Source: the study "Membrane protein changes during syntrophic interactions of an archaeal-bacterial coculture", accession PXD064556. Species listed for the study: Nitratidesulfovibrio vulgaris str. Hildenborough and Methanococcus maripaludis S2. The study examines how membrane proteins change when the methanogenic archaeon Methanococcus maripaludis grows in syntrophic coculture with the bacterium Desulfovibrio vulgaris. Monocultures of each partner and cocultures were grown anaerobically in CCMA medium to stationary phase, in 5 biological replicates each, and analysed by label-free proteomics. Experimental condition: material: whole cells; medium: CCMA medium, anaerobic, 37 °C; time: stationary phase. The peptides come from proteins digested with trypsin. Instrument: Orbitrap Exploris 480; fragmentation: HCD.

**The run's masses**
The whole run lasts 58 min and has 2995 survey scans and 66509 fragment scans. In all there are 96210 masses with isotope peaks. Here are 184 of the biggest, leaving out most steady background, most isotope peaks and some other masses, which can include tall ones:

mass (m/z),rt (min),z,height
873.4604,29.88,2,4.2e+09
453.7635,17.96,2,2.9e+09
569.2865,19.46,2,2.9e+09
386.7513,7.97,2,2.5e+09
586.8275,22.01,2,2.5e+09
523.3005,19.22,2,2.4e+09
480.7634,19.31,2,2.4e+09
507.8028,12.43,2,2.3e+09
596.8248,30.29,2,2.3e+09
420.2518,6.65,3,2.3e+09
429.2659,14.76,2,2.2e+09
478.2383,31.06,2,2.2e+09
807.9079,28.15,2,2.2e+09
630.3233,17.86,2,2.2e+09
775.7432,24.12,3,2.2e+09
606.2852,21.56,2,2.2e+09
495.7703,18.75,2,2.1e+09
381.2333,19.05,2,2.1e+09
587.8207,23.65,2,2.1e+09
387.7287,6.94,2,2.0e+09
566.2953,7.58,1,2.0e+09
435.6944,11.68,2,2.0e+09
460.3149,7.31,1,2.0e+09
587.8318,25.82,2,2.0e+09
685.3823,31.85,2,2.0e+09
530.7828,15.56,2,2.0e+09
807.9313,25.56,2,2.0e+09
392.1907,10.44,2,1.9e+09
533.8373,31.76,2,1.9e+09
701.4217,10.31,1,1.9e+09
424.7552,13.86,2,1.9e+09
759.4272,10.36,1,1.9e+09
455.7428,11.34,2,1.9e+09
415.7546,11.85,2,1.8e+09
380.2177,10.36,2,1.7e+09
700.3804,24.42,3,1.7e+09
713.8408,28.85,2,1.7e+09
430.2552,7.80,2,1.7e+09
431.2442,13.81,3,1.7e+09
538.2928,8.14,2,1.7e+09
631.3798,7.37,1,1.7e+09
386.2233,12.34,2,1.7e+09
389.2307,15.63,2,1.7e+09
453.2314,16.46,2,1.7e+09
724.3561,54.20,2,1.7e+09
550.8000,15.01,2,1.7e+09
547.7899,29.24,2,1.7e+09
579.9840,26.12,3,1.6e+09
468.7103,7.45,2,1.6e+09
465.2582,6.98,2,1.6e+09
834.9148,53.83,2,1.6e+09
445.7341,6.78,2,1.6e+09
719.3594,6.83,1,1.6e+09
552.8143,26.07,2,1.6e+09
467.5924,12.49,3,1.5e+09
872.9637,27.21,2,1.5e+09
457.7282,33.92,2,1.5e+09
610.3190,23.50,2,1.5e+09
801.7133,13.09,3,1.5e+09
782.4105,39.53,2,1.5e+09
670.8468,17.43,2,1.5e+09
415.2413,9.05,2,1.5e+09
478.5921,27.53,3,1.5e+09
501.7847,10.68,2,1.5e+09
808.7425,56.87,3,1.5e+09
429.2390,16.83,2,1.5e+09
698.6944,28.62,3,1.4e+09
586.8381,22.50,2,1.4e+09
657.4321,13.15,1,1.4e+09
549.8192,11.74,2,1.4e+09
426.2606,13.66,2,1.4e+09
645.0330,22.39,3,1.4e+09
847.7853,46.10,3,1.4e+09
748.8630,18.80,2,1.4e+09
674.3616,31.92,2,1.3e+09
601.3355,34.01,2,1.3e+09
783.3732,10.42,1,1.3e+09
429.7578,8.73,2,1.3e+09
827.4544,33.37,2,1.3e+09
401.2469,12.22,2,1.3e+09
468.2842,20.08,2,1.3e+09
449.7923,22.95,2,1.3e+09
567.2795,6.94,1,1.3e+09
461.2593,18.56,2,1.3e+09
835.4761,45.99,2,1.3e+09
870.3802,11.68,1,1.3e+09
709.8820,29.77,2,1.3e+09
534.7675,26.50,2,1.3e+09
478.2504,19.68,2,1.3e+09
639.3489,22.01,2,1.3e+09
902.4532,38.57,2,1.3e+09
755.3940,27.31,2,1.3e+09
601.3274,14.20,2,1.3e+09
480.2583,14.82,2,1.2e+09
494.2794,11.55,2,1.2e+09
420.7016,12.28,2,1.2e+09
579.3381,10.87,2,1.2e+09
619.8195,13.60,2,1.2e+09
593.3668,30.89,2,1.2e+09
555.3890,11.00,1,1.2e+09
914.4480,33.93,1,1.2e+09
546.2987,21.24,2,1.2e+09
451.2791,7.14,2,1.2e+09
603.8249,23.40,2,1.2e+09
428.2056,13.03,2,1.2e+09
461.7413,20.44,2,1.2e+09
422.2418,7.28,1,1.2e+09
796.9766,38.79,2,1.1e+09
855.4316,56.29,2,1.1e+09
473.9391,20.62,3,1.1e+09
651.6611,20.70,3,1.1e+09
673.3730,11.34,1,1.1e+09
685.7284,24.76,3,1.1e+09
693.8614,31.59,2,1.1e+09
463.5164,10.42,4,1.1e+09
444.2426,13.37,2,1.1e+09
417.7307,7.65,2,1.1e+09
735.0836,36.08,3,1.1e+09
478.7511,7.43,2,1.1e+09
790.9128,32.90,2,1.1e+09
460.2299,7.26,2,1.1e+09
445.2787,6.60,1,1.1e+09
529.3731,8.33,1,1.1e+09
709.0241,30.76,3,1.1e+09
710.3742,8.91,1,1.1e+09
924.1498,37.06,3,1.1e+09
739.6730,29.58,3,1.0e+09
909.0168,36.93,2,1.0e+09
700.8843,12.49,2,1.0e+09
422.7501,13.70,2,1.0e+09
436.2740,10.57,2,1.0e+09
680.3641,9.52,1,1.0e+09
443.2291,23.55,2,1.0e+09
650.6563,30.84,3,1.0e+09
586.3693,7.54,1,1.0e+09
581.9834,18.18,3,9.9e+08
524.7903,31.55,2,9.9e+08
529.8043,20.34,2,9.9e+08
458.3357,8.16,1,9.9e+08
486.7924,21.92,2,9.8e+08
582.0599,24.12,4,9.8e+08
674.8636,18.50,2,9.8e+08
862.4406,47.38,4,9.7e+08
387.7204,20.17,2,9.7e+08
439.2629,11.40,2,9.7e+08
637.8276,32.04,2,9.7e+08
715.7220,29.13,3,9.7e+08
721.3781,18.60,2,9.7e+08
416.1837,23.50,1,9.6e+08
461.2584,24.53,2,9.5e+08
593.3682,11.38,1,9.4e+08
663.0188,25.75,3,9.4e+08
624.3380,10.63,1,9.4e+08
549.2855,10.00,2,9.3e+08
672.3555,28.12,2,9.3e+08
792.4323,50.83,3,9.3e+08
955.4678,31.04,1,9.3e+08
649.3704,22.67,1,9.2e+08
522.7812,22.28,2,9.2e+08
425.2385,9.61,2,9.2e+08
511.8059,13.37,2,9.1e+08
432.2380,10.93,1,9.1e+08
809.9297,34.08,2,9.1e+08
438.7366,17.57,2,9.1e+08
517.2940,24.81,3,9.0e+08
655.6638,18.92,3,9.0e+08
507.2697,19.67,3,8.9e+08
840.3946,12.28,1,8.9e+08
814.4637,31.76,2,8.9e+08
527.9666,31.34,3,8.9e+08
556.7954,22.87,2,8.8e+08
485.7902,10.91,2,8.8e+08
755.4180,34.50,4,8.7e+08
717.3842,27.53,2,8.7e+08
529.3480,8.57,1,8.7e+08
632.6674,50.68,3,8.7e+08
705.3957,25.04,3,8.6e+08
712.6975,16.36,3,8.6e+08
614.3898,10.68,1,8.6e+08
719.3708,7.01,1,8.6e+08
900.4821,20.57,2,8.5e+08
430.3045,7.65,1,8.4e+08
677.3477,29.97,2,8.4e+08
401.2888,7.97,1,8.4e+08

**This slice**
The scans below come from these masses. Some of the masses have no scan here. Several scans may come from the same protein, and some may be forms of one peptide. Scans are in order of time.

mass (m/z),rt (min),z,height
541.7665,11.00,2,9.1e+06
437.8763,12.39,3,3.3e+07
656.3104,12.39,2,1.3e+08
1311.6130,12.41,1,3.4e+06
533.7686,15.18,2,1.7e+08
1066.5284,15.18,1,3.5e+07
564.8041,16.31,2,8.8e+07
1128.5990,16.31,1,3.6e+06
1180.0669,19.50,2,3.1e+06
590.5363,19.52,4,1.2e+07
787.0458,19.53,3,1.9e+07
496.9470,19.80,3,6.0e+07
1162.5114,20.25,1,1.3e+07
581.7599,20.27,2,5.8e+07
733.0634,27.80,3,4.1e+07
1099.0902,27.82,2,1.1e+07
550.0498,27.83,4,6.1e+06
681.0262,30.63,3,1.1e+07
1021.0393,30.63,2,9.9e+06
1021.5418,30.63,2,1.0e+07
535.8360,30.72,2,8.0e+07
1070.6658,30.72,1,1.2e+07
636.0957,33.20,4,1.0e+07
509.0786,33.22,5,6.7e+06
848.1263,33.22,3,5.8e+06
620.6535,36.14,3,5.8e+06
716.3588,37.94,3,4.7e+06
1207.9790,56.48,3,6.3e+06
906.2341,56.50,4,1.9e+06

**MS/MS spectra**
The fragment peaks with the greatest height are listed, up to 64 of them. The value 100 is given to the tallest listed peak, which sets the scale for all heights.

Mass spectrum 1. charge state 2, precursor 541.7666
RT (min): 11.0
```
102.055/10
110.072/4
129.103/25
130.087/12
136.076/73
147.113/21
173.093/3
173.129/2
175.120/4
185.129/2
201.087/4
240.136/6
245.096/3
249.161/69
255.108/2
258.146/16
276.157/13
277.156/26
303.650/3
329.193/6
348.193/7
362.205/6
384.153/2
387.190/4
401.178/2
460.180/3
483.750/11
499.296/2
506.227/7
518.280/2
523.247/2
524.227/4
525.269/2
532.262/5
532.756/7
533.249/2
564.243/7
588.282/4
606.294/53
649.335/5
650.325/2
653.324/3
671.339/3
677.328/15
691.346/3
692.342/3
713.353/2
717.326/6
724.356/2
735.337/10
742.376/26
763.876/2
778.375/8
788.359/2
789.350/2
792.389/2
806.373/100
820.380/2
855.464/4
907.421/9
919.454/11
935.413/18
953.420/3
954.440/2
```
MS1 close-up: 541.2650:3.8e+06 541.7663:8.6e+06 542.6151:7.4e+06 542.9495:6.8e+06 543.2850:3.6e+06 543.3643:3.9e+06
Interpreted peaks: 147.113 [y1 +K], 362.205 [y3 +SQ], 606.294 [y5 +PM(ox)], 303.650 [y5++], 735.337 [y6 +E], 806.373 [y7 +A], 919.454 [y8 +L], 277.156 [b2 +YL], 348.193 [b3 +A], 129.103 [y1-H2O], 130.087 [y1-NH3], 258.146 [y2-NH3], 588.282 [y5-H2O], 671.339 [y6-CH4SO], 717.326 [y6-H2O], 742.376 [y7-CH4SO], 788.359 [y7-H2O], 789.350 [y7-NH3], 855.464 [y8-CH4SO], 249.161 [a2], 532.756 [p-H2O++], 533.249 [p-NH3++], 173.093 [internal AE-CO], 185.129 [internal LA], 201.087 [internal AE], 245.096 [internal PM(ox)], 102.055 [immonium E], 136.076 [immonium Y]
Rank 1: YLAEPM(ox)SQK
Confidence: 99%
Source protein: CTP synthase (pyrG, Q72BL2, Nitratidesulfovibrio vulgaris)

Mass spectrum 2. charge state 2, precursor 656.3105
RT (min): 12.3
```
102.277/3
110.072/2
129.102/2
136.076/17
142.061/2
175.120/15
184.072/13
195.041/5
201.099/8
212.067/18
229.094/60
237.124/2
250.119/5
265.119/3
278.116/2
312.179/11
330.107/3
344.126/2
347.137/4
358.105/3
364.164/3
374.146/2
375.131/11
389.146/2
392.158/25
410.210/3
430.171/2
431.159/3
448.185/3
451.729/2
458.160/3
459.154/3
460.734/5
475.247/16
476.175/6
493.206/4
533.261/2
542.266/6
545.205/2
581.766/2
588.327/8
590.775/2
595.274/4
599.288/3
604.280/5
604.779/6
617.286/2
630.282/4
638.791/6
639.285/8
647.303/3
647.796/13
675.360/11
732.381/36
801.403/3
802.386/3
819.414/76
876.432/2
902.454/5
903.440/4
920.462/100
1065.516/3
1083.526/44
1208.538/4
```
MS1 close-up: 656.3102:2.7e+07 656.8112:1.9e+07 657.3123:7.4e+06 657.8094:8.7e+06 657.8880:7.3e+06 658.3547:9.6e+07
Interpreted peaks: 175.120 [y1 +R], 312.179 [y2 +H], 475.247 [y3 +Y], 588.327 [y4 +I], 675.360 [y5 +S], 732.381 [y6 +G], 819.414 [y7 +S], 410.210 [y7++], 920.462 [y8 +T], 460.734 [y8++], 1083.526 [y9 +Y], 542.266 [y9++], 599.288 [y10++ +N], 229.094 [b2 +NN], 392.158 [b3 +Y], 493.206 [b4 +T], 801.403 [y7-H2O], 802.386 [y7-NH3], 902.454 [y8-H2O], 903.440 [y8-NH3], 451.729 [y8-H2O++], 1065.516 [y9-H2O], 533.261 [y9-H2O++], 590.775 [y10-NH3++], 212.067 [b2-NH3], 374.146 [b3-H2O], 375.131 [b3-NH3], 476.175 [b4-NH3], 201.099 [a2], 364.164 [a3], 647.303 [p-H2O++], 647.796 [p-NH3++], 237.124 [internal YT-CO], 250.119 [internal NY-CO], 265.119 [internal YT], 278.116 [internal NY], 110.072 [immonium H], 136.076 [immonium Y]
Rank 1: NNYTSGSIYHR
Confidence: 99%
Source protein: CTP synthase (pyrG, Q72BL2, Nitratidesulfovibrio vulgaris)

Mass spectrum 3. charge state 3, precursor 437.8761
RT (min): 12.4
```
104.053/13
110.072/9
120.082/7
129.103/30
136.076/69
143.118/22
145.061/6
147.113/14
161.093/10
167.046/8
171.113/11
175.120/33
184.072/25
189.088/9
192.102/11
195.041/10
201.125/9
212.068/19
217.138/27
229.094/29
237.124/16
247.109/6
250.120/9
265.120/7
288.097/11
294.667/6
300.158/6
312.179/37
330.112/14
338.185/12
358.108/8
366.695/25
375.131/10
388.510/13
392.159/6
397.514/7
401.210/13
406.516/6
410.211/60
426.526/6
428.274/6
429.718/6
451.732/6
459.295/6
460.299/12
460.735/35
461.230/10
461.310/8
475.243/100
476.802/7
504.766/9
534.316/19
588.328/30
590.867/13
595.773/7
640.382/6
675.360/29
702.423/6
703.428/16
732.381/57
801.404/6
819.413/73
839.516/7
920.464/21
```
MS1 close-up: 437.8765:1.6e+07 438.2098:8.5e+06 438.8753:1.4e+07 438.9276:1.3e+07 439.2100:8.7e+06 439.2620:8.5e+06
Same neutral mass as scan 2, in a different charge state and at about the same time. Recurring here: scan 2's y3, y4, y5, y6, y7, y7++, y8 and y8++.
Interpreted peaks: 175.120 [y1 +R], 312.179 [y2 +H], 475.243 [y3 +Y], 588.328 [y4 +I], 294.667 [y4++], 675.360 [y5 +S], 338.185 [y5++], 732.381 [y6 +G], 366.695 [y6++], 819.413 [y7 +S], 410.211 [y7++], 920.464 [y8 +T], 460.735 [y8++], 229.094 [b2 +NN], 392.159 [b3 +Y], 801.404 [y7-H2O], 401.210 [y7-H2O++], 451.732 [y8-H2O++], 212.068 [b2-NH3], 375.131 [b3-NH3], 145.061 [internal SG], 161.093 [internal TS-CO], 189.088 [internal TS], 201.125 [internal SI], 237.124 [internal YT-CO], 247.109 [internal YT-H2O], 265.120 [internal YT], 110.072 [immonium H], 136.076 [immonium Y]
Rank 1: NNYTSGSIYHR
Confidence: 99%
Source protein: CTP synthase (pyrG, Q72BL2, Nitratidesulfovibrio vulgaris)

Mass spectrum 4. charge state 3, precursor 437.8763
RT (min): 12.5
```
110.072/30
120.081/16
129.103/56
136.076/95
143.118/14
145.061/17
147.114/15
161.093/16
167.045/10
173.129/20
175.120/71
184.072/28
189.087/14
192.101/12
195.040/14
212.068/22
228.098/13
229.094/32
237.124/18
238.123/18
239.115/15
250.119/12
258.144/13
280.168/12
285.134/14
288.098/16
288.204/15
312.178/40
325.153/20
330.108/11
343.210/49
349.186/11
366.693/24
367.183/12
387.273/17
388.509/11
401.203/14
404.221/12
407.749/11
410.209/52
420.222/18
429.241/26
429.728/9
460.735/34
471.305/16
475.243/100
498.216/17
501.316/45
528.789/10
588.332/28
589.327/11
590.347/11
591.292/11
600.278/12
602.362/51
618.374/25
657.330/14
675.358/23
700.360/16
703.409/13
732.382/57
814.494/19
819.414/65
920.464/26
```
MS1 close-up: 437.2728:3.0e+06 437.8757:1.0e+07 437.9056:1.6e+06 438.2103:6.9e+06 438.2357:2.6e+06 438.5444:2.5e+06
The same precursor as scan 3 and at about the same time. The peaks in common include that scan's y4, y5, y6, y6++, y7, y7++, y8 and y8++.
Interpreted peaks: 175.120 [y1 +R], 312.178 [y2 +H], 475.243 [y3 +Y], 238.123 [y3++], 588.332 [y4 +I], 675.358 [y5 +S], 732.382 [y6 +G], 366.693 [y6++], 819.414 [y7 +S], 410.209 [y7++], 920.464 [y8 +T], 460.735 [y8++], 229.094 [b2 +NN], 401.203 [y7-H2O++], 212.068 [b2-NH3], 145.061 [internal SG], 161.093 [internal TS-CO], 189.087 [internal TS], 258.144 [internal GSI], 110.072 [immonium H], 136.076 [immonium Y]
Rank 1: NNYTSGSIYHR
Confidence: 99%
Source protein: CTP synthase (pyrG, Q72BL2, Nitratidesulfovibrio vulgaris)
Probably mixed in: DGTTNVLR, charge 2, m/z 438.23; its peaks: 288.204 [y2], 387.273 [y3], 501.316 [y4], 602.362 [y5], 703.409 [y6]

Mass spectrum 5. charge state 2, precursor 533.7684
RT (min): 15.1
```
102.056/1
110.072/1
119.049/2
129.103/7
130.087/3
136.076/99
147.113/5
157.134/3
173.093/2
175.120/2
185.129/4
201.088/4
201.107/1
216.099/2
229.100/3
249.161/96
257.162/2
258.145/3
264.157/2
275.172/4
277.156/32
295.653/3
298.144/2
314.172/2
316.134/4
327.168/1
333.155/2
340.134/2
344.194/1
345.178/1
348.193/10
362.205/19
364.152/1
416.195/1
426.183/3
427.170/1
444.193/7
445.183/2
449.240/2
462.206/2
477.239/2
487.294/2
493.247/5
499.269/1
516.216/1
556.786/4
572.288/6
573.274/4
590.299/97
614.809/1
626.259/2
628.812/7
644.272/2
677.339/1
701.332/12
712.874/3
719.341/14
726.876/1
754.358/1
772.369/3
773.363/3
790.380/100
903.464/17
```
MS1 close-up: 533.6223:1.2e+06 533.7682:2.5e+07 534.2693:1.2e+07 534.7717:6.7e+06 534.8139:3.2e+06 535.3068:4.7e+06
Against scan 1, this peptide measures about 16.00 Da lighter. Shared peaks include that scan's b2, b3, y1 and y3. Moved by the same mass, divided by the ion's charge: that scan's y5 to 590.299, y5++ to 295.653, y6 to 719.341, y7 to 790.380, y8 to 903.464.
Interpreted peaks: 147.113 [y1 +K], 275.172 [y2 +Q], 362.205 [y3 +S], 493.247 [y4 +M], 590.299 [y5 +P], 295.653 [y5++], 719.341 [y6 +E], 790.380 [y7 +A], 903.464 [y8 +L], 277.156 [b2 +YL], 348.193 [b3 +A], 477.239 [b4 +E], 129.103 [y1-H2O], 130.087 [y1-NH3], 257.162 [y2-H2O], 258.145 [y2-NH3], 344.194 [y3-H2O], 345.178 [y3-NH3], 572.288 [y5-H2O], 573.274 [y5-NH3], 701.332 [y6-H2O], 772.369 [y7-H2O], 249.161 [a2], 449.240 [a4], 157.134 [internal LA-CO], 173.093 [internal AE-CO], 185.129 [internal LA], 201.088 [internal AE], 201.107 [internal PM-CO], 216.099 [internal SQ], 229.100 [internal PM], 298.144 [internal AEP], 314.172 [internal LAE], 316.134 [internal PMS], 444.193 [internal PMSQ], 102.056 [immonium E], 136.076 [immonium Y]
Rank 1: YLAEPMSQK
Confidence: 99%
Source protein: CTP synthase (pyrG, Q72BL2, Nitratidesulfovibrio vulgaris)

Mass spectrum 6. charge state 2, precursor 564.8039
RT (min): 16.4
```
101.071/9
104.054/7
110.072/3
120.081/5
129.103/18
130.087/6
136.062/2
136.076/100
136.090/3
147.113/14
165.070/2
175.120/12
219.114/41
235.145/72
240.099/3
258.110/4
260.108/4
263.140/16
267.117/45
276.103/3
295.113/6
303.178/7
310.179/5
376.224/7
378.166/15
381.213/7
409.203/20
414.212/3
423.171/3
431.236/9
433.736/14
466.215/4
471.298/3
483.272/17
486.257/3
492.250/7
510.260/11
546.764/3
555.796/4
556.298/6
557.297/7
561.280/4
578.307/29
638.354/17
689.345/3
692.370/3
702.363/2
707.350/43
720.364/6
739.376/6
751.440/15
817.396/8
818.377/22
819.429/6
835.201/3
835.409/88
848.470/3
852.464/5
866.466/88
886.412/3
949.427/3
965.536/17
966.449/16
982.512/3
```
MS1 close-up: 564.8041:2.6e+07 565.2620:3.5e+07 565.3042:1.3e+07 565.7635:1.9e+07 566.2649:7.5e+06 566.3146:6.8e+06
Interpreted peaks: 147.113 [y1 +K], 310.179 [y2 +Y], 381.213 [y3 +A], 510.260 [y4 +E], 638.354 [y5 +K], 751.440 [y6 +L], 376.224 [y6++], 866.466 [y7 +D], 433.736 [y7++], 965.536 [y8 +V], 483.272 [y8++], 263.140 [b2 +YV], 378.166 [b3 +D], 819.429 [b7], 129.103 [y1-H2O], 130.087 [y1-NH3], 492.250 [y4-H2O], 235.145 [a2], 555.796 [p-H2O++], 556.298 [p-NH3++], 486.257 [internal DLKE], 136.076 [immonium Y]
Rank 1: YVDLKEAYK
Confidence: 99%
Source protein: CTP synthase (pyrG, Q72BL2, Nitratidesulfovibrio vulgaris)

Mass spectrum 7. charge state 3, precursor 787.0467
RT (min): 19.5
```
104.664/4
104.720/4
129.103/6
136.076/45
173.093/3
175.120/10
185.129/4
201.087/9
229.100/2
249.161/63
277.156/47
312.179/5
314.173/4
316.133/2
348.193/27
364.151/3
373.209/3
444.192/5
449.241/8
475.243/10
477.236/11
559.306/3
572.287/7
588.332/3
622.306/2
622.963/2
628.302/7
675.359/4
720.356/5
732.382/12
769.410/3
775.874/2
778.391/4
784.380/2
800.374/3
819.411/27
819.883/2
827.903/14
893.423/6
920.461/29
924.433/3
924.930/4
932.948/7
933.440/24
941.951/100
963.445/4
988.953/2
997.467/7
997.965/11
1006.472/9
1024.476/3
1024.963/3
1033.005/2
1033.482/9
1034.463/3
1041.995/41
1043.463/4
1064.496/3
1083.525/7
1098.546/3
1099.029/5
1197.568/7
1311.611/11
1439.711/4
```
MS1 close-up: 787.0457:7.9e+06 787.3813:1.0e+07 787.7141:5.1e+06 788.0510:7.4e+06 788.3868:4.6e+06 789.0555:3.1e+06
Relative to scan 4, this peptide measures about 1047.51 Da heavier. The peaks in common include scan 4's y1, y2, y3, y4, y5, y6, y7 and y8.
Interpreted peaks: 175.120 [y1 +R], 312.179 [y2 +H], 475.243 [y3 +Y], 588.332 [y4 +I], 675.359 [y5 +S], 732.382 [y6 +G], 819.411 [y7 +S], 920.461 [y8 +T], 1083.525 [y9 +Y], 1197.568 [y10 +N], 1311.611 [y11 +N], 1439.711 [y12 +K], 720.356 [y12++], 784.380 [y13++ +Q], 827.903 [y14++ +S], 893.423 [y15++ +M], 941.951 [y16++ +P], 1006.472 [y17++ +E], 1041.995 [y18++ +A], 277.156 [b2 +YL], 348.193 [b3 +A], 477.236 [b4 +E], 1024.476 [b18++], 775.874 [y13-NH3++], 932.948 [y16-H2O++], 933.440 [y16-NH3++], 997.467 [y17-H2O++], 997.965 [y17-NH3++], 1033.482 [y18-NH3++], 249.161 [a2], 449.241 [a4], 173.093 [internal AE-CO], 185.129 [internal LA], 201.087 [internal AE], 229.100 [internal PM], 314.173 [internal LAE], 316.133 [internal PMS], 444.192 [internal PMSQ], 572.287 [internal PMSQK], 136.076 [immonium Y]
Rank 1: YLAEPMSQKNNYTSGSIYHR
Confidence: 99%
Source protein: CTP synthase (pyrG, Q72BL2, Nitratidesulfovibrio vulgaris)

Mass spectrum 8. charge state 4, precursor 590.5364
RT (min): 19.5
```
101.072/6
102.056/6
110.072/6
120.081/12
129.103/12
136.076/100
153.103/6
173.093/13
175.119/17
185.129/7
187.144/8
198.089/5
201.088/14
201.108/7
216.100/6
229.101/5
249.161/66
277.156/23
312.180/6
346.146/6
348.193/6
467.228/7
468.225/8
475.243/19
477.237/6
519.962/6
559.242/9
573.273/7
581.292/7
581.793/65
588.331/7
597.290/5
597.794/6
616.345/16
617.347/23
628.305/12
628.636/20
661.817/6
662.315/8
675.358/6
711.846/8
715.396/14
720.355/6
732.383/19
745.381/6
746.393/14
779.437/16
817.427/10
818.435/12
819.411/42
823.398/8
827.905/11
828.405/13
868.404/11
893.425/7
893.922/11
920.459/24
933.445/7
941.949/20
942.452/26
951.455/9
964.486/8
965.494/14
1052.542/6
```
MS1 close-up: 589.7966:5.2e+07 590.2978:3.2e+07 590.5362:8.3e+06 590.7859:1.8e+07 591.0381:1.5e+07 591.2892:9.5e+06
Same neutral mass as scan 7, in a different charge state and at about the same time. The peaks in common include scan 7's y5, y6, y7, y8, y12++, y14++, y15++ and y16++.
Interpreted peaks: 175.119 [y1 +R], 312.180 [y2 +H], 475.243 [y3 +Y], 588.331 [y4 +I], 675.358 [y5 +S], 732.383 [y6 +G], 819.411 [y7 +S], 920.459 [y8 +T], 720.355 [y12++], 827.905 [y14++ +SQ], 893.425 [y15++ +M], 941.949 [y16++ +P], 628.305 [y16+++], 277.156 [b2 +YL], 348.193 [b3 +A], 477.237 [b4 +E], 581.793 [b10++], 711.846 [y12-NH3++], 933.445 [y16-NH3++], 573.273 [b10-NH3++], 249.161 [a2], 173.093 [internal AE-CO], 185.129 [internal LA], 198.089 [internal SQ-H2O], 201.088 [internal AE], 201.108 [internal PM-CO], 216.100 [internal SQ], 229.101 [internal PM], 101.072 [immonium Q], 102.056 [immonium E], 110.072 [immonium H], 136.076 [immonium Y], 628.636 [y16+++ M+1], 828.405 [y14++ M+1], 893.922 [y15++ M+1], 942.452 [y16++ M+1]
Rank 1: YLAEPMSQKNNYTSGSIYHR
Confidence: 99%
Source protein: CTP synthase (pyrG, Q72BL2, Nitratidesulfovibrio vulgaris)

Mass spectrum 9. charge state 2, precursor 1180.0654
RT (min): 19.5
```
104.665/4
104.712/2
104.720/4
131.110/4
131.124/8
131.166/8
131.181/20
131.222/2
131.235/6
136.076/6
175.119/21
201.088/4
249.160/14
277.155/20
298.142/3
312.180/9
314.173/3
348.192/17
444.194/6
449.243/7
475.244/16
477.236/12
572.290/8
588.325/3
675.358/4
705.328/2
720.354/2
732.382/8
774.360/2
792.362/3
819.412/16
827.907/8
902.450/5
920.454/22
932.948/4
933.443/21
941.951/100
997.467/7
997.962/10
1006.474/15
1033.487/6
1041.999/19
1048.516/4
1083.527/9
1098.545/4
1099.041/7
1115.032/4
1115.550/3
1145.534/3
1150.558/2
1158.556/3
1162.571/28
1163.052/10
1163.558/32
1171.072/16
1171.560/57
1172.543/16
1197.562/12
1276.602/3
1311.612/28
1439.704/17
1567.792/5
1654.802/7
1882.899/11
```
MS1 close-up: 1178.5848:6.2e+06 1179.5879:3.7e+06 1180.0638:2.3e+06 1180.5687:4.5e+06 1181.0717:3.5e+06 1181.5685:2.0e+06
The same neutral mass as scan 8, at another charge and at about the same time. Shared peaks include scan 8's y4, y5, y6, y7, y8, y12++, y14++ and y16++.
Interpreted peaks: 175.119 [y1 +R], 312.180 [y2 +H], 475.244 [y3 +Y], 588.325 [y4 +I], 675.358 [y5 +S], 732.382 [y6 +G], 819.412 [y7 +S], 920.454 [y8 +T], 1083.527 [y9 +Y], 1197.562 [y10 +N], 1311.612 [y11 +N], 1439.704 [y12 +K], 720.354 [y12++], 1654.802 [y14 +SQ], 827.907 [y14++], 1882.899 [y16 +PM], 941.951 [y16++], 1006.474 [y17++ +E], 1041.999 [y18++ +A], 1098.545 [y19++ +L], 277.155 [b2 +YL], 348.192 [b3 +A], 477.236 [b4 +E], 705.328 [b6 +PM], 792.362 [b7 +S], 1048.516 [b9 +QK], 1162.571 [b10 +N], 1276.602 [b11 +N], 902.450 [y8-H2O], 932.948 [y16-H2O++], 933.443 [y16-NH3++], 997.467 [y17-H2O++], 997.962 [y17-NH3++], 1033.487 [y18-NH3++], 774.360 [b7-H2O], 1145.534 [b10-NH3], 249.160 [a2], 449.243 [a4], 1171.072 [p-H2O++], 1171.560 [p-NH3++], 201.088 [internal AE], 298.142 [internal AEP], 314.173 [internal LAE], 444.194 [internal PMSQ], 572.290 [internal PMSQK], 136.076 [immonium Y], 1099.041 [y19++ M+1]
Rank 1: YLAEPMSQKNNYTSGSIYHR
Confidence: 99%
Source protein: CTP synthase (pyrG, Q72BL2, Nitratidesulfovibrio vulgaris)

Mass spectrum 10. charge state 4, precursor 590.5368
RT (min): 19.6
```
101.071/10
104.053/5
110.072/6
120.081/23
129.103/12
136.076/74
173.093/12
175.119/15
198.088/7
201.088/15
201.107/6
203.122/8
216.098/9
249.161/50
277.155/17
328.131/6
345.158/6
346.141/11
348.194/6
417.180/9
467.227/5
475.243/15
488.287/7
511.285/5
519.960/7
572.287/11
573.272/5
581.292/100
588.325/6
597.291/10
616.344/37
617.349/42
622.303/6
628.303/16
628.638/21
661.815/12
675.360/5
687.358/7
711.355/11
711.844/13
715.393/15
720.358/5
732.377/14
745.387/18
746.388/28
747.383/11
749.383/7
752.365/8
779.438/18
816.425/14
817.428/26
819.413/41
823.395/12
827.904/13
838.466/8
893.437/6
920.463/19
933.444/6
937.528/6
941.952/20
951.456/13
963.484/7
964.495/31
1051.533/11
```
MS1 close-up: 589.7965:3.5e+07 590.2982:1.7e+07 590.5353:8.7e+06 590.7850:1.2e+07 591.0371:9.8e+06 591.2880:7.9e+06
The same neutral mass as scan 7, in a different charge state and at about the same time. Recurring here: scan 7's y4, y5, y6, y7, y8, y12++, y14++ and y16++.
Interpreted peaks: 175.119 [y1 +R], 475.243 [y3 +YH], 588.325 [y4 +I], 675.360 [y5 +S], 732.377 [y6 +G], 819.413 [y7 +S], 920.463 [y8 +T], 720.358 [y12++], 827.904 [y14++ +SQ], 941.952 [y16++ +PM], 628.303 [y16+++], 277.155 [b2 +YL], 348.194 [b3 +A], 711.355 [y12-H2O++], 711.844 [y12-NH3++], 933.444 [y16-NH3++], 573.272 [b10-NH3++], 249.161 [a2], 572.287 [internal PMSQK], 101.071 [immonium Q], 104.053 [immonium M], 110.072 [immonium H], 136.076 [immonium Y], 628.638 [y16+++ M+1]
Rank 1: YLAEPMSQKNNYTSGSIYHR
Confidence: 99%
Source protein: CTP synthase (pyrG, Q72BL2, Nitratidesulfovibrio vulgaris)
Probably mixed in: QSFAEGAALER, charge 2, m/z 589.80; its peaks: 216.098 [b2], 488.287 [y4], 616.344 [y6], 745.387 [y7], 816.425 [y8]

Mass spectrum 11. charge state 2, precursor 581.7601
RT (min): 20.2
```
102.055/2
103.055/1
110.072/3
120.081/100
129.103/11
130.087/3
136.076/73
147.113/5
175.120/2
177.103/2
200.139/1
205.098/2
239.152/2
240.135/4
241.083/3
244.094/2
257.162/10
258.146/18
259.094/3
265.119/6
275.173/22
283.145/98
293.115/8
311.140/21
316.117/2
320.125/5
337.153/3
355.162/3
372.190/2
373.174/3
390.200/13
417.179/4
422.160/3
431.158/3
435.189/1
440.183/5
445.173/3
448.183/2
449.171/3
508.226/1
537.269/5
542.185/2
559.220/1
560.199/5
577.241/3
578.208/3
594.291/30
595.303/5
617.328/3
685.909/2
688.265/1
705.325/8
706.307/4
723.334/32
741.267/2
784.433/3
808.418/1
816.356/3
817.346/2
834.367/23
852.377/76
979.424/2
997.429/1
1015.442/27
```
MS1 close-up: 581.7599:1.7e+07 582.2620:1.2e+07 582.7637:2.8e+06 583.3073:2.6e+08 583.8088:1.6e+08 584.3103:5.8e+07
Interpreted peaks: 147.113 [y1 +K], 275.173 [y2 +Q], 390.200 [y3 +D], 537.269 [y4 +F], 594.291 [y5 +G], 723.334 [y6 +E], 852.377 [y7 +E], 1015.442 [y8 +Y], 508.226 [y8++], 311.140 [b2 +FY], 440.183 [b3 +E], 129.103 [y1-H2O], 130.087 [y1-NH3], 257.162 [y2-H2O], 258.146 [y2-NH3], 372.190 [y3-H2O], 373.174 [y3-NH3], 705.325 [y6-H2O], 706.307 [y6-NH3], 834.367 [y7-H2O], 997.429 [y8-H2O], 283.145 [a2], 177.103 [internal GF-CO], 205.098 [internal GF], 241.083 [internal EE-H2O], 244.094 [internal DQ], 259.094 [internal EE], 265.119 [internal YE-CO], 293.115 [internal YE], 316.117 [internal EEG], 320.125 [internal GFD], 422.160 [internal YEE], 448.183 [internal GFDQ], 449.171 [internal EGFD], 102.055 [immonium E], 120.081 [immonium F], 136.076 [immonium Y]
Rank 1: FYEEGFDQK
Confidence: 99%
Source protein: CTP synthase (pyrG, Q72BL2, Nitratidesulfovibrio vulgaris)

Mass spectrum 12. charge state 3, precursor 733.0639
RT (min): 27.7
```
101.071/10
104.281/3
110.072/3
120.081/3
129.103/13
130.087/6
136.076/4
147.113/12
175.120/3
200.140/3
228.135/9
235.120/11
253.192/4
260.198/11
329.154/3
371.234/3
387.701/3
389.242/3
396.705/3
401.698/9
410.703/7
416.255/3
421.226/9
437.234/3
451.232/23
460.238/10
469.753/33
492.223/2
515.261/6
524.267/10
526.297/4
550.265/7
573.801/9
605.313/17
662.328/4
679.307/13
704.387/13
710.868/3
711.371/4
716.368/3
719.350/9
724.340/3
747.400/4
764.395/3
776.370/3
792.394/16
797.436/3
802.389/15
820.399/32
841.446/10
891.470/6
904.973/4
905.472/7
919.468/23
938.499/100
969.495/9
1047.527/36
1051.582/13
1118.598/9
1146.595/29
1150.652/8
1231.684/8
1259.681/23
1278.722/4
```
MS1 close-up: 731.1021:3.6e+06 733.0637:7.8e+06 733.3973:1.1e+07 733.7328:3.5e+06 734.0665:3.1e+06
Interpreted peaks: 147.113 [y1 +K], 260.198 [y2 +I], 389.242 [y3 +E], 704.387 [y6 +VTD], 841.446 [y7 +H], 421.226 [y7++], 938.499 [y8 +P], 469.753 [y8++], 1051.582 [y9 +I], 526.297 [y9++], 1150.652 [y10 +V], 1278.722 [y11 +Q], 492.223 [b4], 605.313 [b5 +L], 662.328 [b6 +G], 719.350 [b7 +G], 820.399 [b8 +T], 410.703 [b8++], 919.468 [b9 +V], 460.238 [b9++], 1047.527 [b10 +Q], 524.267 [b10++], 1146.595 [b11 +V], 573.801 [b11++], 1259.681 [b12 +I], 747.400 [b14++ +PH], 904.973 [b17++ +VTD], 969.495 [b18++ +E], 129.103 [y1-H2O], 130.087 [y1-NH3], 371.234 [y3-H2O], 802.389 [b8-H2O], 401.698 [b8-H2O++], 451.232 [b9-H2O++], 515.261 [b10-H2O++], 891.470 [a9], 1118.598 [a11], 1231.684 [a12], 200.140 [internal VQ-CO], 228.135 [internal VQ], 235.120 [internal PH], 550.265 [internal PHVTD], 679.307 [internal PHVTDE], 101.071 [immonium Q], 110.072 [immonium H], 136.076 [immonium Y], 905.472 [b17++ M+1]
Rank 1: RGDYLGGTVQVIPHVTDEIK
Confidence: 99%
Source protein: CTP synthase (pyrG, Q72BL2, Nitratidesulfovibrio vulgaris)

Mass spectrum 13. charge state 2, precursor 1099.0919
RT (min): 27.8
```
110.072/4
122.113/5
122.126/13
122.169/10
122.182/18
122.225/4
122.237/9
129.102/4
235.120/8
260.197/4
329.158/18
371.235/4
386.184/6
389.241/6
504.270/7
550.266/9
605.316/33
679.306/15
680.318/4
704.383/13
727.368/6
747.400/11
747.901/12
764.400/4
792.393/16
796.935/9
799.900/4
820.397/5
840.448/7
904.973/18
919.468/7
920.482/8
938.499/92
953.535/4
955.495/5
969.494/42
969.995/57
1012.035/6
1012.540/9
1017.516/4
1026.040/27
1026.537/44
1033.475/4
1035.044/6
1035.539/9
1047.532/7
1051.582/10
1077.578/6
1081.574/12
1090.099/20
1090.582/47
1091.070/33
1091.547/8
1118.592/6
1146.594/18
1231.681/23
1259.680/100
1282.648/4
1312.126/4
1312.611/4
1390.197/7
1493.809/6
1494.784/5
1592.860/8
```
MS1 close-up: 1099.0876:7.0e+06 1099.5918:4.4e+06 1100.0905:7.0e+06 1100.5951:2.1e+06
The same neutral mass as scan 12, at another charge and at about the same time. Shared peaks include scan 12's b14++, b17++, b18++, y2, y3, y6, y8 and y9.
Interpreted peaks: 260.197 [y2 +IK], 389.241 [y3 +E], 504.270 [y4 +D], 704.383 [y6 +VT], 938.499 [y8 +PH], 1051.582 [y9 +I], 329.158 [b3 +RGD], 820.397 [b8], 919.468 [b9 +V], 1047.532 [b10 +Q], 1146.594 [b11 +V], 1259.680 [b12 +I], 747.400 [b14++ +PH], 1592.860 [b15 +V], 796.935 [b15++], 904.973 [b17++ +TD], 969.494 [b18++ +E], 1026.040 [b19++ +I], 129.102 [y1-H2O], 371.235 [y3-H2O], 920.482 [y8-H2O], 1012.035 [y19-H2O++], 1017.516 [b19-NH3++], 1231.681 [a12], 1090.582 [p-NH3++], 235.120 [internal PH], 550.266 [internal PHVTD], 679.306 [internal PHVTDE], 110.072 [immonium H], 747.901 [b14++ M+1], 969.995 [b18++ M+1], 1012.540 [y19-H2O++ M+1], 1026.537 [b19++ M+1]
Rank 1: RGDYLGGTVQVIPHVTDEIK
Confidence: 99%
Source protein: CTP synthase (pyrG, Q72BL2, Nitratidesulfovibrio vulgaris)

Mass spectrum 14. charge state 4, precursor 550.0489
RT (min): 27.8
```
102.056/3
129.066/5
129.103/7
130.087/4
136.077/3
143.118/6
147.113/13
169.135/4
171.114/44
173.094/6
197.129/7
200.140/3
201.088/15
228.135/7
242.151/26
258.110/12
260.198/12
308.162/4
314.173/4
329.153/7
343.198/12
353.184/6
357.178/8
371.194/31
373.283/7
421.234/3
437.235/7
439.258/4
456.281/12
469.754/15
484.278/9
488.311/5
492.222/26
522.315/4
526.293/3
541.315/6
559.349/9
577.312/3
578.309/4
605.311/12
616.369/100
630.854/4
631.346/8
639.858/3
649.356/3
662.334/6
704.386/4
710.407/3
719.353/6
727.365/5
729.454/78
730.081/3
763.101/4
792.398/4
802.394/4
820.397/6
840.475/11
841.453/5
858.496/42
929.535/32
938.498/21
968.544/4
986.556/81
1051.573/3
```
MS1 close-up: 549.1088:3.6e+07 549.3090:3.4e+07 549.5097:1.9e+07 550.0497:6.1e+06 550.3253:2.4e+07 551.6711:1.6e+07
The same neutral mass as scan 13, in a different charge state and at about the same time. The peaks in common include that scan's b3, b8, y2, y6, y8 and y9.
Interpreted peaks: 147.113 [y1 +K], 260.198 [y2 +I], 704.386 [y6], 841.453 [y7 +H], 938.498 [y8 +P], 469.754 [y8++], 1051.573 [y9 +I], 526.293 [y9++], 639.858 [y11++ +QV], 329.153 [b3 +RGD], 492.222 [b4 +Y], 605.311 [b5 +L], 662.334 [b6 +G], 719.353 [b7 +G], 820.397 [b8 +T], 129.103 [y1-H2O], 130.087 [y1-NH3], 630.854 [y11-H2O++], 631.346 [y11-NH3++], 802.394 [b8-H2O], 577.312 [a5], 792.398 [a8], 228.135 [internal LGG], 102.056 [immonium E], 136.077 [immonium Y]
Rank 1: RGDYLGGTVQVIPHVTDEIK
Confidence: 99%
Source protein: CTP synthase (pyrG, Q72BL2, Nitratidesulfovibrio vulgaris)
Probably mixed in: LGAELGADIIK, charge 2, m/z 550.33; its peaks: 171.114 [b2], 242.151 [b3], 371.194 [b4], 373.283 [y3], 484.278 [b5], 488.311 [y4], 559.349 [y5], 616.369 [y6], 727.365 [b8], 729.454 [y7], 858.496 [y8], 929.535 [y9], 986.556 [y10]

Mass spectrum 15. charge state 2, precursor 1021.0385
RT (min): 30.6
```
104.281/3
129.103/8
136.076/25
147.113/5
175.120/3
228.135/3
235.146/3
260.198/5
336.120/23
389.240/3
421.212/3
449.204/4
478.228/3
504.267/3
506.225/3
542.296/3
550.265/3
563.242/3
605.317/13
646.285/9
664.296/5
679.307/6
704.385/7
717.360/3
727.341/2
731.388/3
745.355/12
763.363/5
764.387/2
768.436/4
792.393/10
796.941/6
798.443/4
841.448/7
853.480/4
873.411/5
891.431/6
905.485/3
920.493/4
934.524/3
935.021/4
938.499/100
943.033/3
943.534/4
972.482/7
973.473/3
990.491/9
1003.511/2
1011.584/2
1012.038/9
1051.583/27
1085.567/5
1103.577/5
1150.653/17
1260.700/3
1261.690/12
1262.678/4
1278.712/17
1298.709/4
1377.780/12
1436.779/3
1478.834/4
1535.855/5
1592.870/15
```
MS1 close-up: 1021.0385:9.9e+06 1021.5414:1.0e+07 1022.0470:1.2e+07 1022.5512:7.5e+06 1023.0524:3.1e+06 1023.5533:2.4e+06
Against scan 14, the neutral mass is about 156.10 Da lighter. The peaks in common include scan 14's y1, y2, y6, y7, y8 and y9. Moved by the same mass: scan 14's b4 to 336.120 (b3 here), b5 to 449.204 (b4 here), b6 to 506.225 (b5 here), b7 to 563.242 (b6 here), b8 to 664.296 (b7 here).
Interpreted peaks: 147.113 [y1 +K], 260.198 [y2 +I], 389.240 [y3 +E], 504.267 [y4 +D], 605.317 [y5 +T], 704.385 [y6 +V], 841.448 [y7 +H], 938.499 [y8 +P], 1051.583 [y9 +I], 1150.653 [y10 +V], 1278.712 [y11 +Q], 1377.780 [y12 +V], 1478.834 [y13 +T], 1535.855 [y14 +G], 768.436 [y14++], 1592.870 [y15 +G], 796.941 [y15++], 853.480 [y16++ +L], 935.021 [y17++ +Y], 336.120 [b3 +GDY], 449.204 [b4 +L], 506.225 [b5 +G], 563.242 [b6 +G], 664.296 [b7 +T], 763.363 [b8 +V], 891.431 [b9 +Q], 990.491 [b10 +V], 1103.577 [b11 +I], 129.103 [y1-H2O], 920.493 [y8-H2O], 1260.700 [y11-H2O], 1261.690 [y11-NH3], 646.285 [b7-H2O], 745.355 [b8-H2O], 873.411 [b9-H2O], 972.482 [b10-H2O], 973.473 [b10-NH3], 1085.567 [b11-H2O], 421.212 [a4], 1012.038 [p-H2O++], 228.135 [internal VQ], 550.265 [internal PHVTD], 679.307 [internal PHVTDE], 136.076 [immonium Y]
Rank 1: GDYLGGTVQVIPHVTDEIK
Confidence: 99%
Source protein: CTP synthase (pyrG, Q72BL2, Nitratidesulfovibrio vulgaris)

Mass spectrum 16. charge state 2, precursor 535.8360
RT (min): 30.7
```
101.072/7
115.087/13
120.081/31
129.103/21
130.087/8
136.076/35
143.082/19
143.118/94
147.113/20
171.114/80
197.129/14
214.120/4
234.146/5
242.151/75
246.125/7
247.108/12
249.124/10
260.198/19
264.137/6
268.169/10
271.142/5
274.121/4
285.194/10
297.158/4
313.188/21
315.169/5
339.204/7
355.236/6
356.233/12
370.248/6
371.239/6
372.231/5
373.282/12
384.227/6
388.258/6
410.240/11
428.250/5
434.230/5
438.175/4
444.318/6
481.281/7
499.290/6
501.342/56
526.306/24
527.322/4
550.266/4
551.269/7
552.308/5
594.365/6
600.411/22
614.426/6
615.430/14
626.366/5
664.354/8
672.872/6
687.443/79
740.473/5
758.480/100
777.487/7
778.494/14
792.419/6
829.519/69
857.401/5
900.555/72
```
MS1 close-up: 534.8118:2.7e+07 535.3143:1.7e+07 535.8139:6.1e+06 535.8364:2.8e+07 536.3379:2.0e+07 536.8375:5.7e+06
Interpreted peaks: 147.113 [y1 +K], 260.198 [y2 +L], 373.282 [y3 +L], 444.318 [y4 +A], 501.342 [y5 +G], 600.411 [y6 +V], 687.443 [y7 +S], 758.480 [y8 +A], 829.519 [y9 +A], 900.555 [y10 +A], 171.114 [b2 +GL], 242.151 [b3 +A], 313.188 [b4 +A], 384.227 [b5 +A], 129.103 [y1-H2O], 130.087 [y1-NH3], 740.473 [y8-H2O], 143.118 [a2], 285.194 [a4], 356.233 [a5], 527.322 [p-NH3++], 115.087 [internal AA-CO], 143.082 [internal AA], 214.120 [internal AAA], 315.169 [internal ASVG], 355.236 [internal GALL]
Rank 1: GLAAASVGALLK
Confidence: 99%
Source protein: CTP synthase (pyrG, Q72BL2, Nitratidesulfovibrio vulgaris)

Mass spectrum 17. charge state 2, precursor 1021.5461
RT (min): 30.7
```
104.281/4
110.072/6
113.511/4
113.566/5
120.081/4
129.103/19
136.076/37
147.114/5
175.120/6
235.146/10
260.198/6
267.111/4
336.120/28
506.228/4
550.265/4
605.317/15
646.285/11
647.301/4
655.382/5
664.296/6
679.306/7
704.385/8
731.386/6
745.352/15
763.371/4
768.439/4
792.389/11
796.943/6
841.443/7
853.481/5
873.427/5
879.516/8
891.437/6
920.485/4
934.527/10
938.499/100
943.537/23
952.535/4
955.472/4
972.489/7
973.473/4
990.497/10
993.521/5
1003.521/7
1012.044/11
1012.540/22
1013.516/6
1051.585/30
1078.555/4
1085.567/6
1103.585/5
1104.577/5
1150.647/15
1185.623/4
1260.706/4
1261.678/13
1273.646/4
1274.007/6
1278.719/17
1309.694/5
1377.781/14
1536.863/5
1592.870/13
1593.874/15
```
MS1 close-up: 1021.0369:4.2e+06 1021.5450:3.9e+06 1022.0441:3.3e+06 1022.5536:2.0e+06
Interpreted peaks: 147.114 [y1 +K], 260.198 [y2 +I], 605.317 [y5 +TDE], 704.385 [y6 +V], 841.443 [y7 +H], 938.499 [y8 +P], 1051.585 [y9 +I], 1150.647 [y10 +V], 1278.719 [y11 +Q], 1377.781 [y12 +V], 768.439 [y14++ +GT], 1592.870 [y15 +G], 796.943 [y15++], 853.481 [y16++ +L], 336.120 [b3 +GDY], 506.228 [b5 +LG], 664.296 [b7 +GT], 763.371 [b8 +V], 891.437 [b9 +Q], 990.497 [b10 +V], 1103.585 [b11 +I], 129.103 [y1-H2O], 920.485 [y8-H2O], 1260.706 [y11-H2O], 1261.678 [y11-NH3], 646.285 [b7-H2O], 745.352 [b8-H2O], 873.427 [b9-H2O], 972.489 [b10-H2O], 973.473 [b10-NH3], 1085.567 [b11-H2O], 1012.044 [p-H2O++], 1012.540 [p-NH3++], 550.265 [internal PHVTD], 679.306 [internal PHVTDE], 110.072 [immonium H], 136.076 [immonium Y], 1593.874 [y15 M+1]
Rank 1: GDYLGGTVQVIPHVTDEIK via the M+1 peak
Confidence: 99%
Source protein: CTP synthase (pyrG, Q72BL2, Nitratidesulfovibrio vulgaris)

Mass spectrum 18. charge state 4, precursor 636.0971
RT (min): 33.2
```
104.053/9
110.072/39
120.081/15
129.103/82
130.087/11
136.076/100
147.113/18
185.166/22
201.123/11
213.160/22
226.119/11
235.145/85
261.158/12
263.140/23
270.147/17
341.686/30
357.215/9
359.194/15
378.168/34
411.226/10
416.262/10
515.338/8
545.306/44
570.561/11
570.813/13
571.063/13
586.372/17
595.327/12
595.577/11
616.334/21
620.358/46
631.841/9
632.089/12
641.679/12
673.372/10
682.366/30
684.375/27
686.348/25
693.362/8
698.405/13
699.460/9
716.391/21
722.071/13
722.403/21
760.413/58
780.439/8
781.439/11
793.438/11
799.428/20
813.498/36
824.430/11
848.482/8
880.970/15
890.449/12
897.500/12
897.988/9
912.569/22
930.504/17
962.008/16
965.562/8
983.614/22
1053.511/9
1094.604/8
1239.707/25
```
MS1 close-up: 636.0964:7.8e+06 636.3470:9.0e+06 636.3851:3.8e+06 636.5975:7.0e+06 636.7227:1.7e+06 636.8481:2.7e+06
Relative to scan 6, the neutral mass is about 1412.77 Da heavier. The peaks in common include that scan's b2, b3 and y1.
Interpreted peaks: 147.113 [y1 +K], 261.158 [y2 +N], 545.306 [y6], 682.366 [y7 +H], 341.686 [y7++], 781.439 [y8 +V], 965.562 [y10 +AL], 1094.604 [y11 +E], 616.334 [y12++ +H], 411.226 [y12+++], 716.391 [y14++ +SL], 780.439 [y15++ +K], 897.500 [y17++ +AY], 962.008 [y18++ +E], 641.679 [y18+++], 684.375 [y19+++ +K], 722.071 [y20+++ +L], 760.413 [y21+++ +D], 570.561 [y21++++], 793.438 [y22+++ +V], 595.327 [y22++++], 263.140 [b2 +YV], 378.168 [b3 +D], 824.430 [b14++], 880.970 [b15++ +L], 930.504 [b16++ +V], 129.103 [y1-H2O], 130.087 [y1-NH3], 235.145 [a2], 631.841 [p-NH3++++], 185.166 [internal LV-CO], 201.123 [internal SL], 213.160 [internal LV], 357.215 [internal DLK], 110.072 [immonium H], 136.076 [immonium Y], 570.813 [y21++++ M+1], 571.063 [y21++++ M+2], 595.577 [y22++++ M+1], 632.089 [p-NH3++++ M+1], 722.403 [y20+++ M+1]
Rank 1: YVDLKEAYKSLHEALVHGGVANK
Confidence: 99%
Source protein: CTP synthase (pyrG, Q72BL2, Nitratidesulfovibrio vulgaris)

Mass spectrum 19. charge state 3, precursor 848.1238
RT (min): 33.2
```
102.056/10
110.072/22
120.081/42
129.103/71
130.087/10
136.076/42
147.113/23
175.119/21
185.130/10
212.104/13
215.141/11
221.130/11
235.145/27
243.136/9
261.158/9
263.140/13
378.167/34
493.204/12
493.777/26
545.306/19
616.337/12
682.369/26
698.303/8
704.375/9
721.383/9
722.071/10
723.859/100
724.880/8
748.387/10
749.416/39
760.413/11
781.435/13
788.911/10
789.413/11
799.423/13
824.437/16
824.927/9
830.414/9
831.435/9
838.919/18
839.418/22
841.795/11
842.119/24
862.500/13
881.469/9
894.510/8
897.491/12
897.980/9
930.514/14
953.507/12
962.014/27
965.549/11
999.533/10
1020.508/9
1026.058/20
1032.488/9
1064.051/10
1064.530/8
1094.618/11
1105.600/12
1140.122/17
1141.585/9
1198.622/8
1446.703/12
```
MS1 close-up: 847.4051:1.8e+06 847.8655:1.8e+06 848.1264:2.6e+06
Interpreted peaks: 147.113 [y1 +K], 261.158 [y2 +N], 545.306 [y6], 682.369 [y7 +H], 781.435 [y8 +V], 894.510 [y9 +L], 965.549 [y10 +A], 616.337 [y12++ +HE], 897.491 [y17++], 962.014 [y18++ +E], 1026.058 [y19++ +K], 722.071 [y20+++ +L], 1140.122 [y21++ +D], 760.413 [y21+++], 263.140 [b2 +YV], 378.167 [b3 +D], 748.387 [b6 +LKE], 788.911 [b13++], 824.437 [b14++ +A], 930.514 [b16++ +LV], 1105.600 [b20++], 129.103 [y1-H2O], 130.087 [y1-NH3], 953.507 [y18-NH3++], 235.145 [a2], 841.795 [p-H2O+++], 842.119 [p-NH3+++], 185.130 [internal AL], 102.056 [immonium E], 110.072 [immonium H], 136.076 [immonium Y], 789.413 [b13++ M+1]
Rank 1: YVDLKEAYKSLHEALVHGGVANK via the M+1 peak
Confidence: 99%
Source protein: CTP synthase (pyrG, Q72BL2, Nitratidesulfovibrio vulgaris)

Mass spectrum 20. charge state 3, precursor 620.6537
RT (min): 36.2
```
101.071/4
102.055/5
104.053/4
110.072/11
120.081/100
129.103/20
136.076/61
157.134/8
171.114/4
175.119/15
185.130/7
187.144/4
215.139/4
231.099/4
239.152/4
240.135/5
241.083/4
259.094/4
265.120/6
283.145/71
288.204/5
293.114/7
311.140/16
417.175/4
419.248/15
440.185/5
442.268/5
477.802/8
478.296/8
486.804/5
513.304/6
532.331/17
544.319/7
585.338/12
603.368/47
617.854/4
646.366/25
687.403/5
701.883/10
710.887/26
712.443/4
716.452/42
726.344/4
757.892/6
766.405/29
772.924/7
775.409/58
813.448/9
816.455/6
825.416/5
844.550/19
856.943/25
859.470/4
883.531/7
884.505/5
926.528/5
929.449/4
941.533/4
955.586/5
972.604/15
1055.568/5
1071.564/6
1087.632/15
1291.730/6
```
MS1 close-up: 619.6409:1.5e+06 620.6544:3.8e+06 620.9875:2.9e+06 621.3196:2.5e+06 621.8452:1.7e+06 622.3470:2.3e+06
Relative to scan 11, the neutral mass is about 697.43 Da heavier. Recurring here: that scan's b2 and b3. Shifted by that mass, divided by the ion's charge: scan 11's y1 to 844.550 (y7 here), y2 to 972.604 (y8 here), y3 to 1087.632 (y9 here), y5 to 1291.730 (y11 here), y8++ to 856.943 (y14++ here).
Interpreted peaks: 175.119 [y1 +R], 288.204 [y2 +L], 419.248 [y3 +M], 532.331 [y4 +I], 603.368 [y5 +A], 716.452 [y6 +I], 844.550 [y7 +K], 972.604 [y8 +Q], 486.804 [y8++], 1087.632 [y9 +D], 544.319 [y9++], 617.854 [y10++ +F], 1291.730 [y11 +G], 646.366 [y11++], 710.887 [y12++ +E], 775.409 [y13++ +E], 856.943 [y14++ +Y], 311.140 [b2 +FY], 440.185 [b3 +E], 955.586 [y8-NH3], 478.296 [y8-NH3++], 701.883 [y12-H2O++], 766.405 [y13-H2O++], 283.145 [a2], 157.134 [internal IA-CO], 185.130 [internal IA], 231.099 [internal EE-CO], 241.083 [internal EE-H2O], 259.094 [internal EE], 265.120 [internal YE-CO], 293.114 [internal YE], 101.071 [immonium Q], 102.055 [immonium E], 104.053 [immonium M], 120.081 [immonium F], 136.076 [immonium Y]
Rank 1: FYEEGFDQKIAIMLR
Confidence: 99%
Source protein: CTP synthase (pyrG, Q72BL2, Nitratidesulfovibrio vulgaris)

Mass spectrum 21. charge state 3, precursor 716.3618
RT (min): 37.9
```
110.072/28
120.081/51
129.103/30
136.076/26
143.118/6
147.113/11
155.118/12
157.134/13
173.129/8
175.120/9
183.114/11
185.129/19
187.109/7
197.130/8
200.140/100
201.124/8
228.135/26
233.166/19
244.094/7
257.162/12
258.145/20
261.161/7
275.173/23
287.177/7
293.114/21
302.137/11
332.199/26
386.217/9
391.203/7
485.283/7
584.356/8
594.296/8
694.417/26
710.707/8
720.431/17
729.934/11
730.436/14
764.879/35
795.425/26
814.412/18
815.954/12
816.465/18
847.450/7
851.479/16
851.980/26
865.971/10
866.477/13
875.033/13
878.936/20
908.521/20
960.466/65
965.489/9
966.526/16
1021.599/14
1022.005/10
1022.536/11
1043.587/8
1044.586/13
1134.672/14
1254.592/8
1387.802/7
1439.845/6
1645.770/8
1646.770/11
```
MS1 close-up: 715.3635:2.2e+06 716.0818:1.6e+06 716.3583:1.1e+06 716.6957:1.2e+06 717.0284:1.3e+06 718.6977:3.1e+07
Relative to scan 11, this peptide measures about 984.56 Da heavier. The peaks in common include that scan's y1, y2 and y5.
Interpreted peaks: 147.113 [y1 +K], 275.173 [y2 +Q], 594.296 [y5 +GFD], 764.879 [y12++], 814.412 [y13++ +V], 878.936 [y14++ +E], 960.466 [y15++ +Y], 228.135 [b2 +NI], 391.203 [b3 +Y], 129.103 [y1-H2O], 257.162 [y2-H2O], 258.145 [y2-NH3], 200.140 [a2], 120.081 [immonium F], 136.076 [immonium Y]
Rank 1: NIYEVPLRFYEEGFDQK
Confidence: 90%
Source protein: CTP synthase (pyrG, Q72BL2, Nitratidesulfovibrio vulgaris)
Probably mixed in: ALFIAGDAPGVLLIGHQAINR, charge 3, m/z 716.08; its peaks: 175.120 [y1], 185.129 [b2], 332.199 [b3], 795.425 [y7], 1021.599 [y9], 1134.672 [y10]

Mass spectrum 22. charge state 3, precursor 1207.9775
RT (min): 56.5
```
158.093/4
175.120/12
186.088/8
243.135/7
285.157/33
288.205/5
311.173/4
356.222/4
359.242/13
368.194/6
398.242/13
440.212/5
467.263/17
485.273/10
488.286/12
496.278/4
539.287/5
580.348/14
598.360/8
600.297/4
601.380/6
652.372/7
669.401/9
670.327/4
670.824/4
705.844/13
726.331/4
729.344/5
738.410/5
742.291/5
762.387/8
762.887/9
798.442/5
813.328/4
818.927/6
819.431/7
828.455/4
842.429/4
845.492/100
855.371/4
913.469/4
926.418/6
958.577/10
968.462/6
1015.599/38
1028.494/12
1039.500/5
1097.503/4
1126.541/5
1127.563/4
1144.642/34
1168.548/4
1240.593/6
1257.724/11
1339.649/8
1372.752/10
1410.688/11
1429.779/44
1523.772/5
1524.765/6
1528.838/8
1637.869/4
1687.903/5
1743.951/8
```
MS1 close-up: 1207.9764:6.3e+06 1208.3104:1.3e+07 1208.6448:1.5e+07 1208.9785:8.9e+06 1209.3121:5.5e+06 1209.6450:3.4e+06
Interpreted peaks: 175.120 [y1 +R], 288.205 [y2 +I], 359.242 [y3 +A], 488.286 [y4 +E], 845.492 [y7 +PFL], 958.577 [y8 +L], 1015.599 [y9 +G], 1144.642 [y10 +E], 1257.724 [y11 +I], 1372.752 [y12 +D], 1429.779 [y13 +G], 1528.838 [y14 +V], 1743.951 [y17 +GGT], 186.088 [b2 +NA], 285.157 [b3 +V], 398.242 [b4 +L], 485.273 [b5 +S], 598.360 [b6 +L], 669.401 [b7 +A], 798.442 [b8 +E], 913.469 [b9 +D], 1028.494 [b10 +D], 1339.649 [b13 +PDV], 1410.688 [b14 +A], 1523.772 [b15 +L], 467.263 [b5-H2O], 580.348 [b6-H2O], 652.372 [b7-NH3], 158.093 [a2], 243.135 [internal IE], 356.222 [internal LIE], 496.278 [internal PDVAL], 1524.765 [b15 M+1]
Rank 1: NAVLSLAEDDPDVALIEIGGTVGDIEGLPFLEAIR
Confidence: 99%
Source protein: CTP synthase (pyrG, Q72BL2, Nitratidesulfovibrio vulgaris)

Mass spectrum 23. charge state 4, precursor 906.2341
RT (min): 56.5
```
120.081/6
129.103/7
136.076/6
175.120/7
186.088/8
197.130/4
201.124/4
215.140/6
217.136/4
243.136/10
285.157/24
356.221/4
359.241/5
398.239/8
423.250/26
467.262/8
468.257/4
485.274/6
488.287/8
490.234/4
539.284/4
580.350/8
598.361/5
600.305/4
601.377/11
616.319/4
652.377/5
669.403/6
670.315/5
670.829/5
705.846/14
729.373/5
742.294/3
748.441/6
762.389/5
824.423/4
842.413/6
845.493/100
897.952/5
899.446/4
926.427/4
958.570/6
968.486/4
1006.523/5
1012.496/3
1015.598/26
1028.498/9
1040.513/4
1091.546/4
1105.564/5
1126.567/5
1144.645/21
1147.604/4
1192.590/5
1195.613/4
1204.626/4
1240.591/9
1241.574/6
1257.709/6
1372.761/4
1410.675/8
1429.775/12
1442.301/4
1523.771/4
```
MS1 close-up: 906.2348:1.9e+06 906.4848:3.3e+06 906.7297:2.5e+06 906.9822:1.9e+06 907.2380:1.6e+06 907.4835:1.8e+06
The same neutral mass as scan 22, at another charge and at about the same time. Shared peaks include that scan's y4, y7, y8, y9, y10, y11, y12 and y13.
Interpreted peaks: 175.120 [y1 +R], 359.241 [y3 +AI], 488.287 [y4 +E], 601.377 [y5 +L], 748.441 [y6 +F], 845.493 [y7 +P], 423.250 [y7++], 958.570 [y8 +L], 1015.598 [y9 +G], 1144.645 [y10 +E], 1257.709 [y11 +I], 1372.761 [y12 +D], 1429.775 [y13 +G], 186.088 [b2 +NA], 285.157 [b3 +V], 398.239 [b4 +L], 485.274 [b5 +S], 598.361 [b6 +L], 669.403 [b7 +A], 1028.498 [b10 +EDD], 1240.591 [b12 +PD], 1410.675 [b14 +VA], 1523.771 [b15 +L], 467.262 [b5-H2O], 580.350 [b6-H2O], 652.377 [b7-NH3], 201.124 [internal LS], 215.140 [internal IE-CO], 243.136 [internal IE], 356.221 [internal LIE], 120.081 [immonium F]
Rank 1: NAVLSLAEDDPDVALIEIGGTVGDIEGLPFLEAIR
Confidence: 99%
Source protein: CTP synthase (pyrG, Q72BL2, Nitratidesulfovibrio vulgaris)

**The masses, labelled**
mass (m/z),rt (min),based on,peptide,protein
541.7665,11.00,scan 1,YLAEPM(ox)SQK,pyrG
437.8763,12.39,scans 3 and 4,NNYTSGSIYHR,pyrG
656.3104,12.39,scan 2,NNYTSGSIYHR,pyrG
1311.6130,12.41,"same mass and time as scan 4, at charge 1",NNYTSGSIYHR,pyrG
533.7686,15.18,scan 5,YLAEPMSQK,pyrG
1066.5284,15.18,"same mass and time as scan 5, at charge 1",YLAEPMSQK,pyrG
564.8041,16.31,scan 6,YVDLKEAYK,pyrG
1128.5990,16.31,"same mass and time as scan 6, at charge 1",YVDLKEAYK,pyrG
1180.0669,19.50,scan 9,YLAEPMSQKNNYTSGSIYHR,pyrG
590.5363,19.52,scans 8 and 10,YLAEPMSQKNNYTSGSIYHR,pyrG
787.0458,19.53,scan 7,YLAEPMSQKNNYTSGSIYHR,pyrG
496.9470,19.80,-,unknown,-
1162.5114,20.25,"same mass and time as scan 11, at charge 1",FYEEGFDQK,pyrG
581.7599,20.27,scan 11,FYEEGFDQK,pyrG
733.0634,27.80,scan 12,RGDYLGGTVQVIPHVTDEIK,pyrG
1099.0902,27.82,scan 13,RGDYLGGTVQVIPHVTDEIK,pyrG
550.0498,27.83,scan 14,RGDYLGGTVQVIPHVTDEIK,pyrG
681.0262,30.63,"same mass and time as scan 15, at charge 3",GDYLGGTVQVIPHVTDEIK,pyrG
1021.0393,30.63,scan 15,GDYLGGTVQVIPHVTDEIK,pyrG
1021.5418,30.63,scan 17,GDYLGGTVQVIPHVTDEIK via the M+1 peak,pyrG
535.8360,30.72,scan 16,GLAAASVGALLK,pyrG
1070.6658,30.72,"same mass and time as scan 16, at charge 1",GLAAASVGALLK,pyrG
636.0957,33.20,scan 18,YVDLKEAYKSLHEALVHGGVANK,pyrG
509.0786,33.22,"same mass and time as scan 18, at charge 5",YVDLKEAYKSLHEALVHGGVANK,pyrG
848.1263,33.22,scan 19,YVDLKEAYKSLHEALVHGGVANK via the M+1 peak,pyrG
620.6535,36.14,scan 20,FYEEGFDQKIAIMLR,pyrG
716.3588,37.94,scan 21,NIYEVPLRFYEEGFDQK,pyrG
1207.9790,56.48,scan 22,NAVLSLAEDDPDVALIEIGGTVGDIEGLPFLEAIR,pyrG
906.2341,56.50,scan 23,NAVLSLAEDDPDVALIEIGGTVGDIEGLPFLEAIR,pyrG

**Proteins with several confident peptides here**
- Scans 1, 2, 3, 4, 5, 6, 7, 8, 9, 10, 11, 12, 13, 14, 15, 16, 17, 18, 19, 20, 21, 22 and 23: 12 peptides of CTP synthase (pyrG, Q72BL2, Nitratidesulfovibrio vulgaris). These scans cover residues 19-30, 79-98, 105-159, 244-266 and 299-321 of its 547 residues.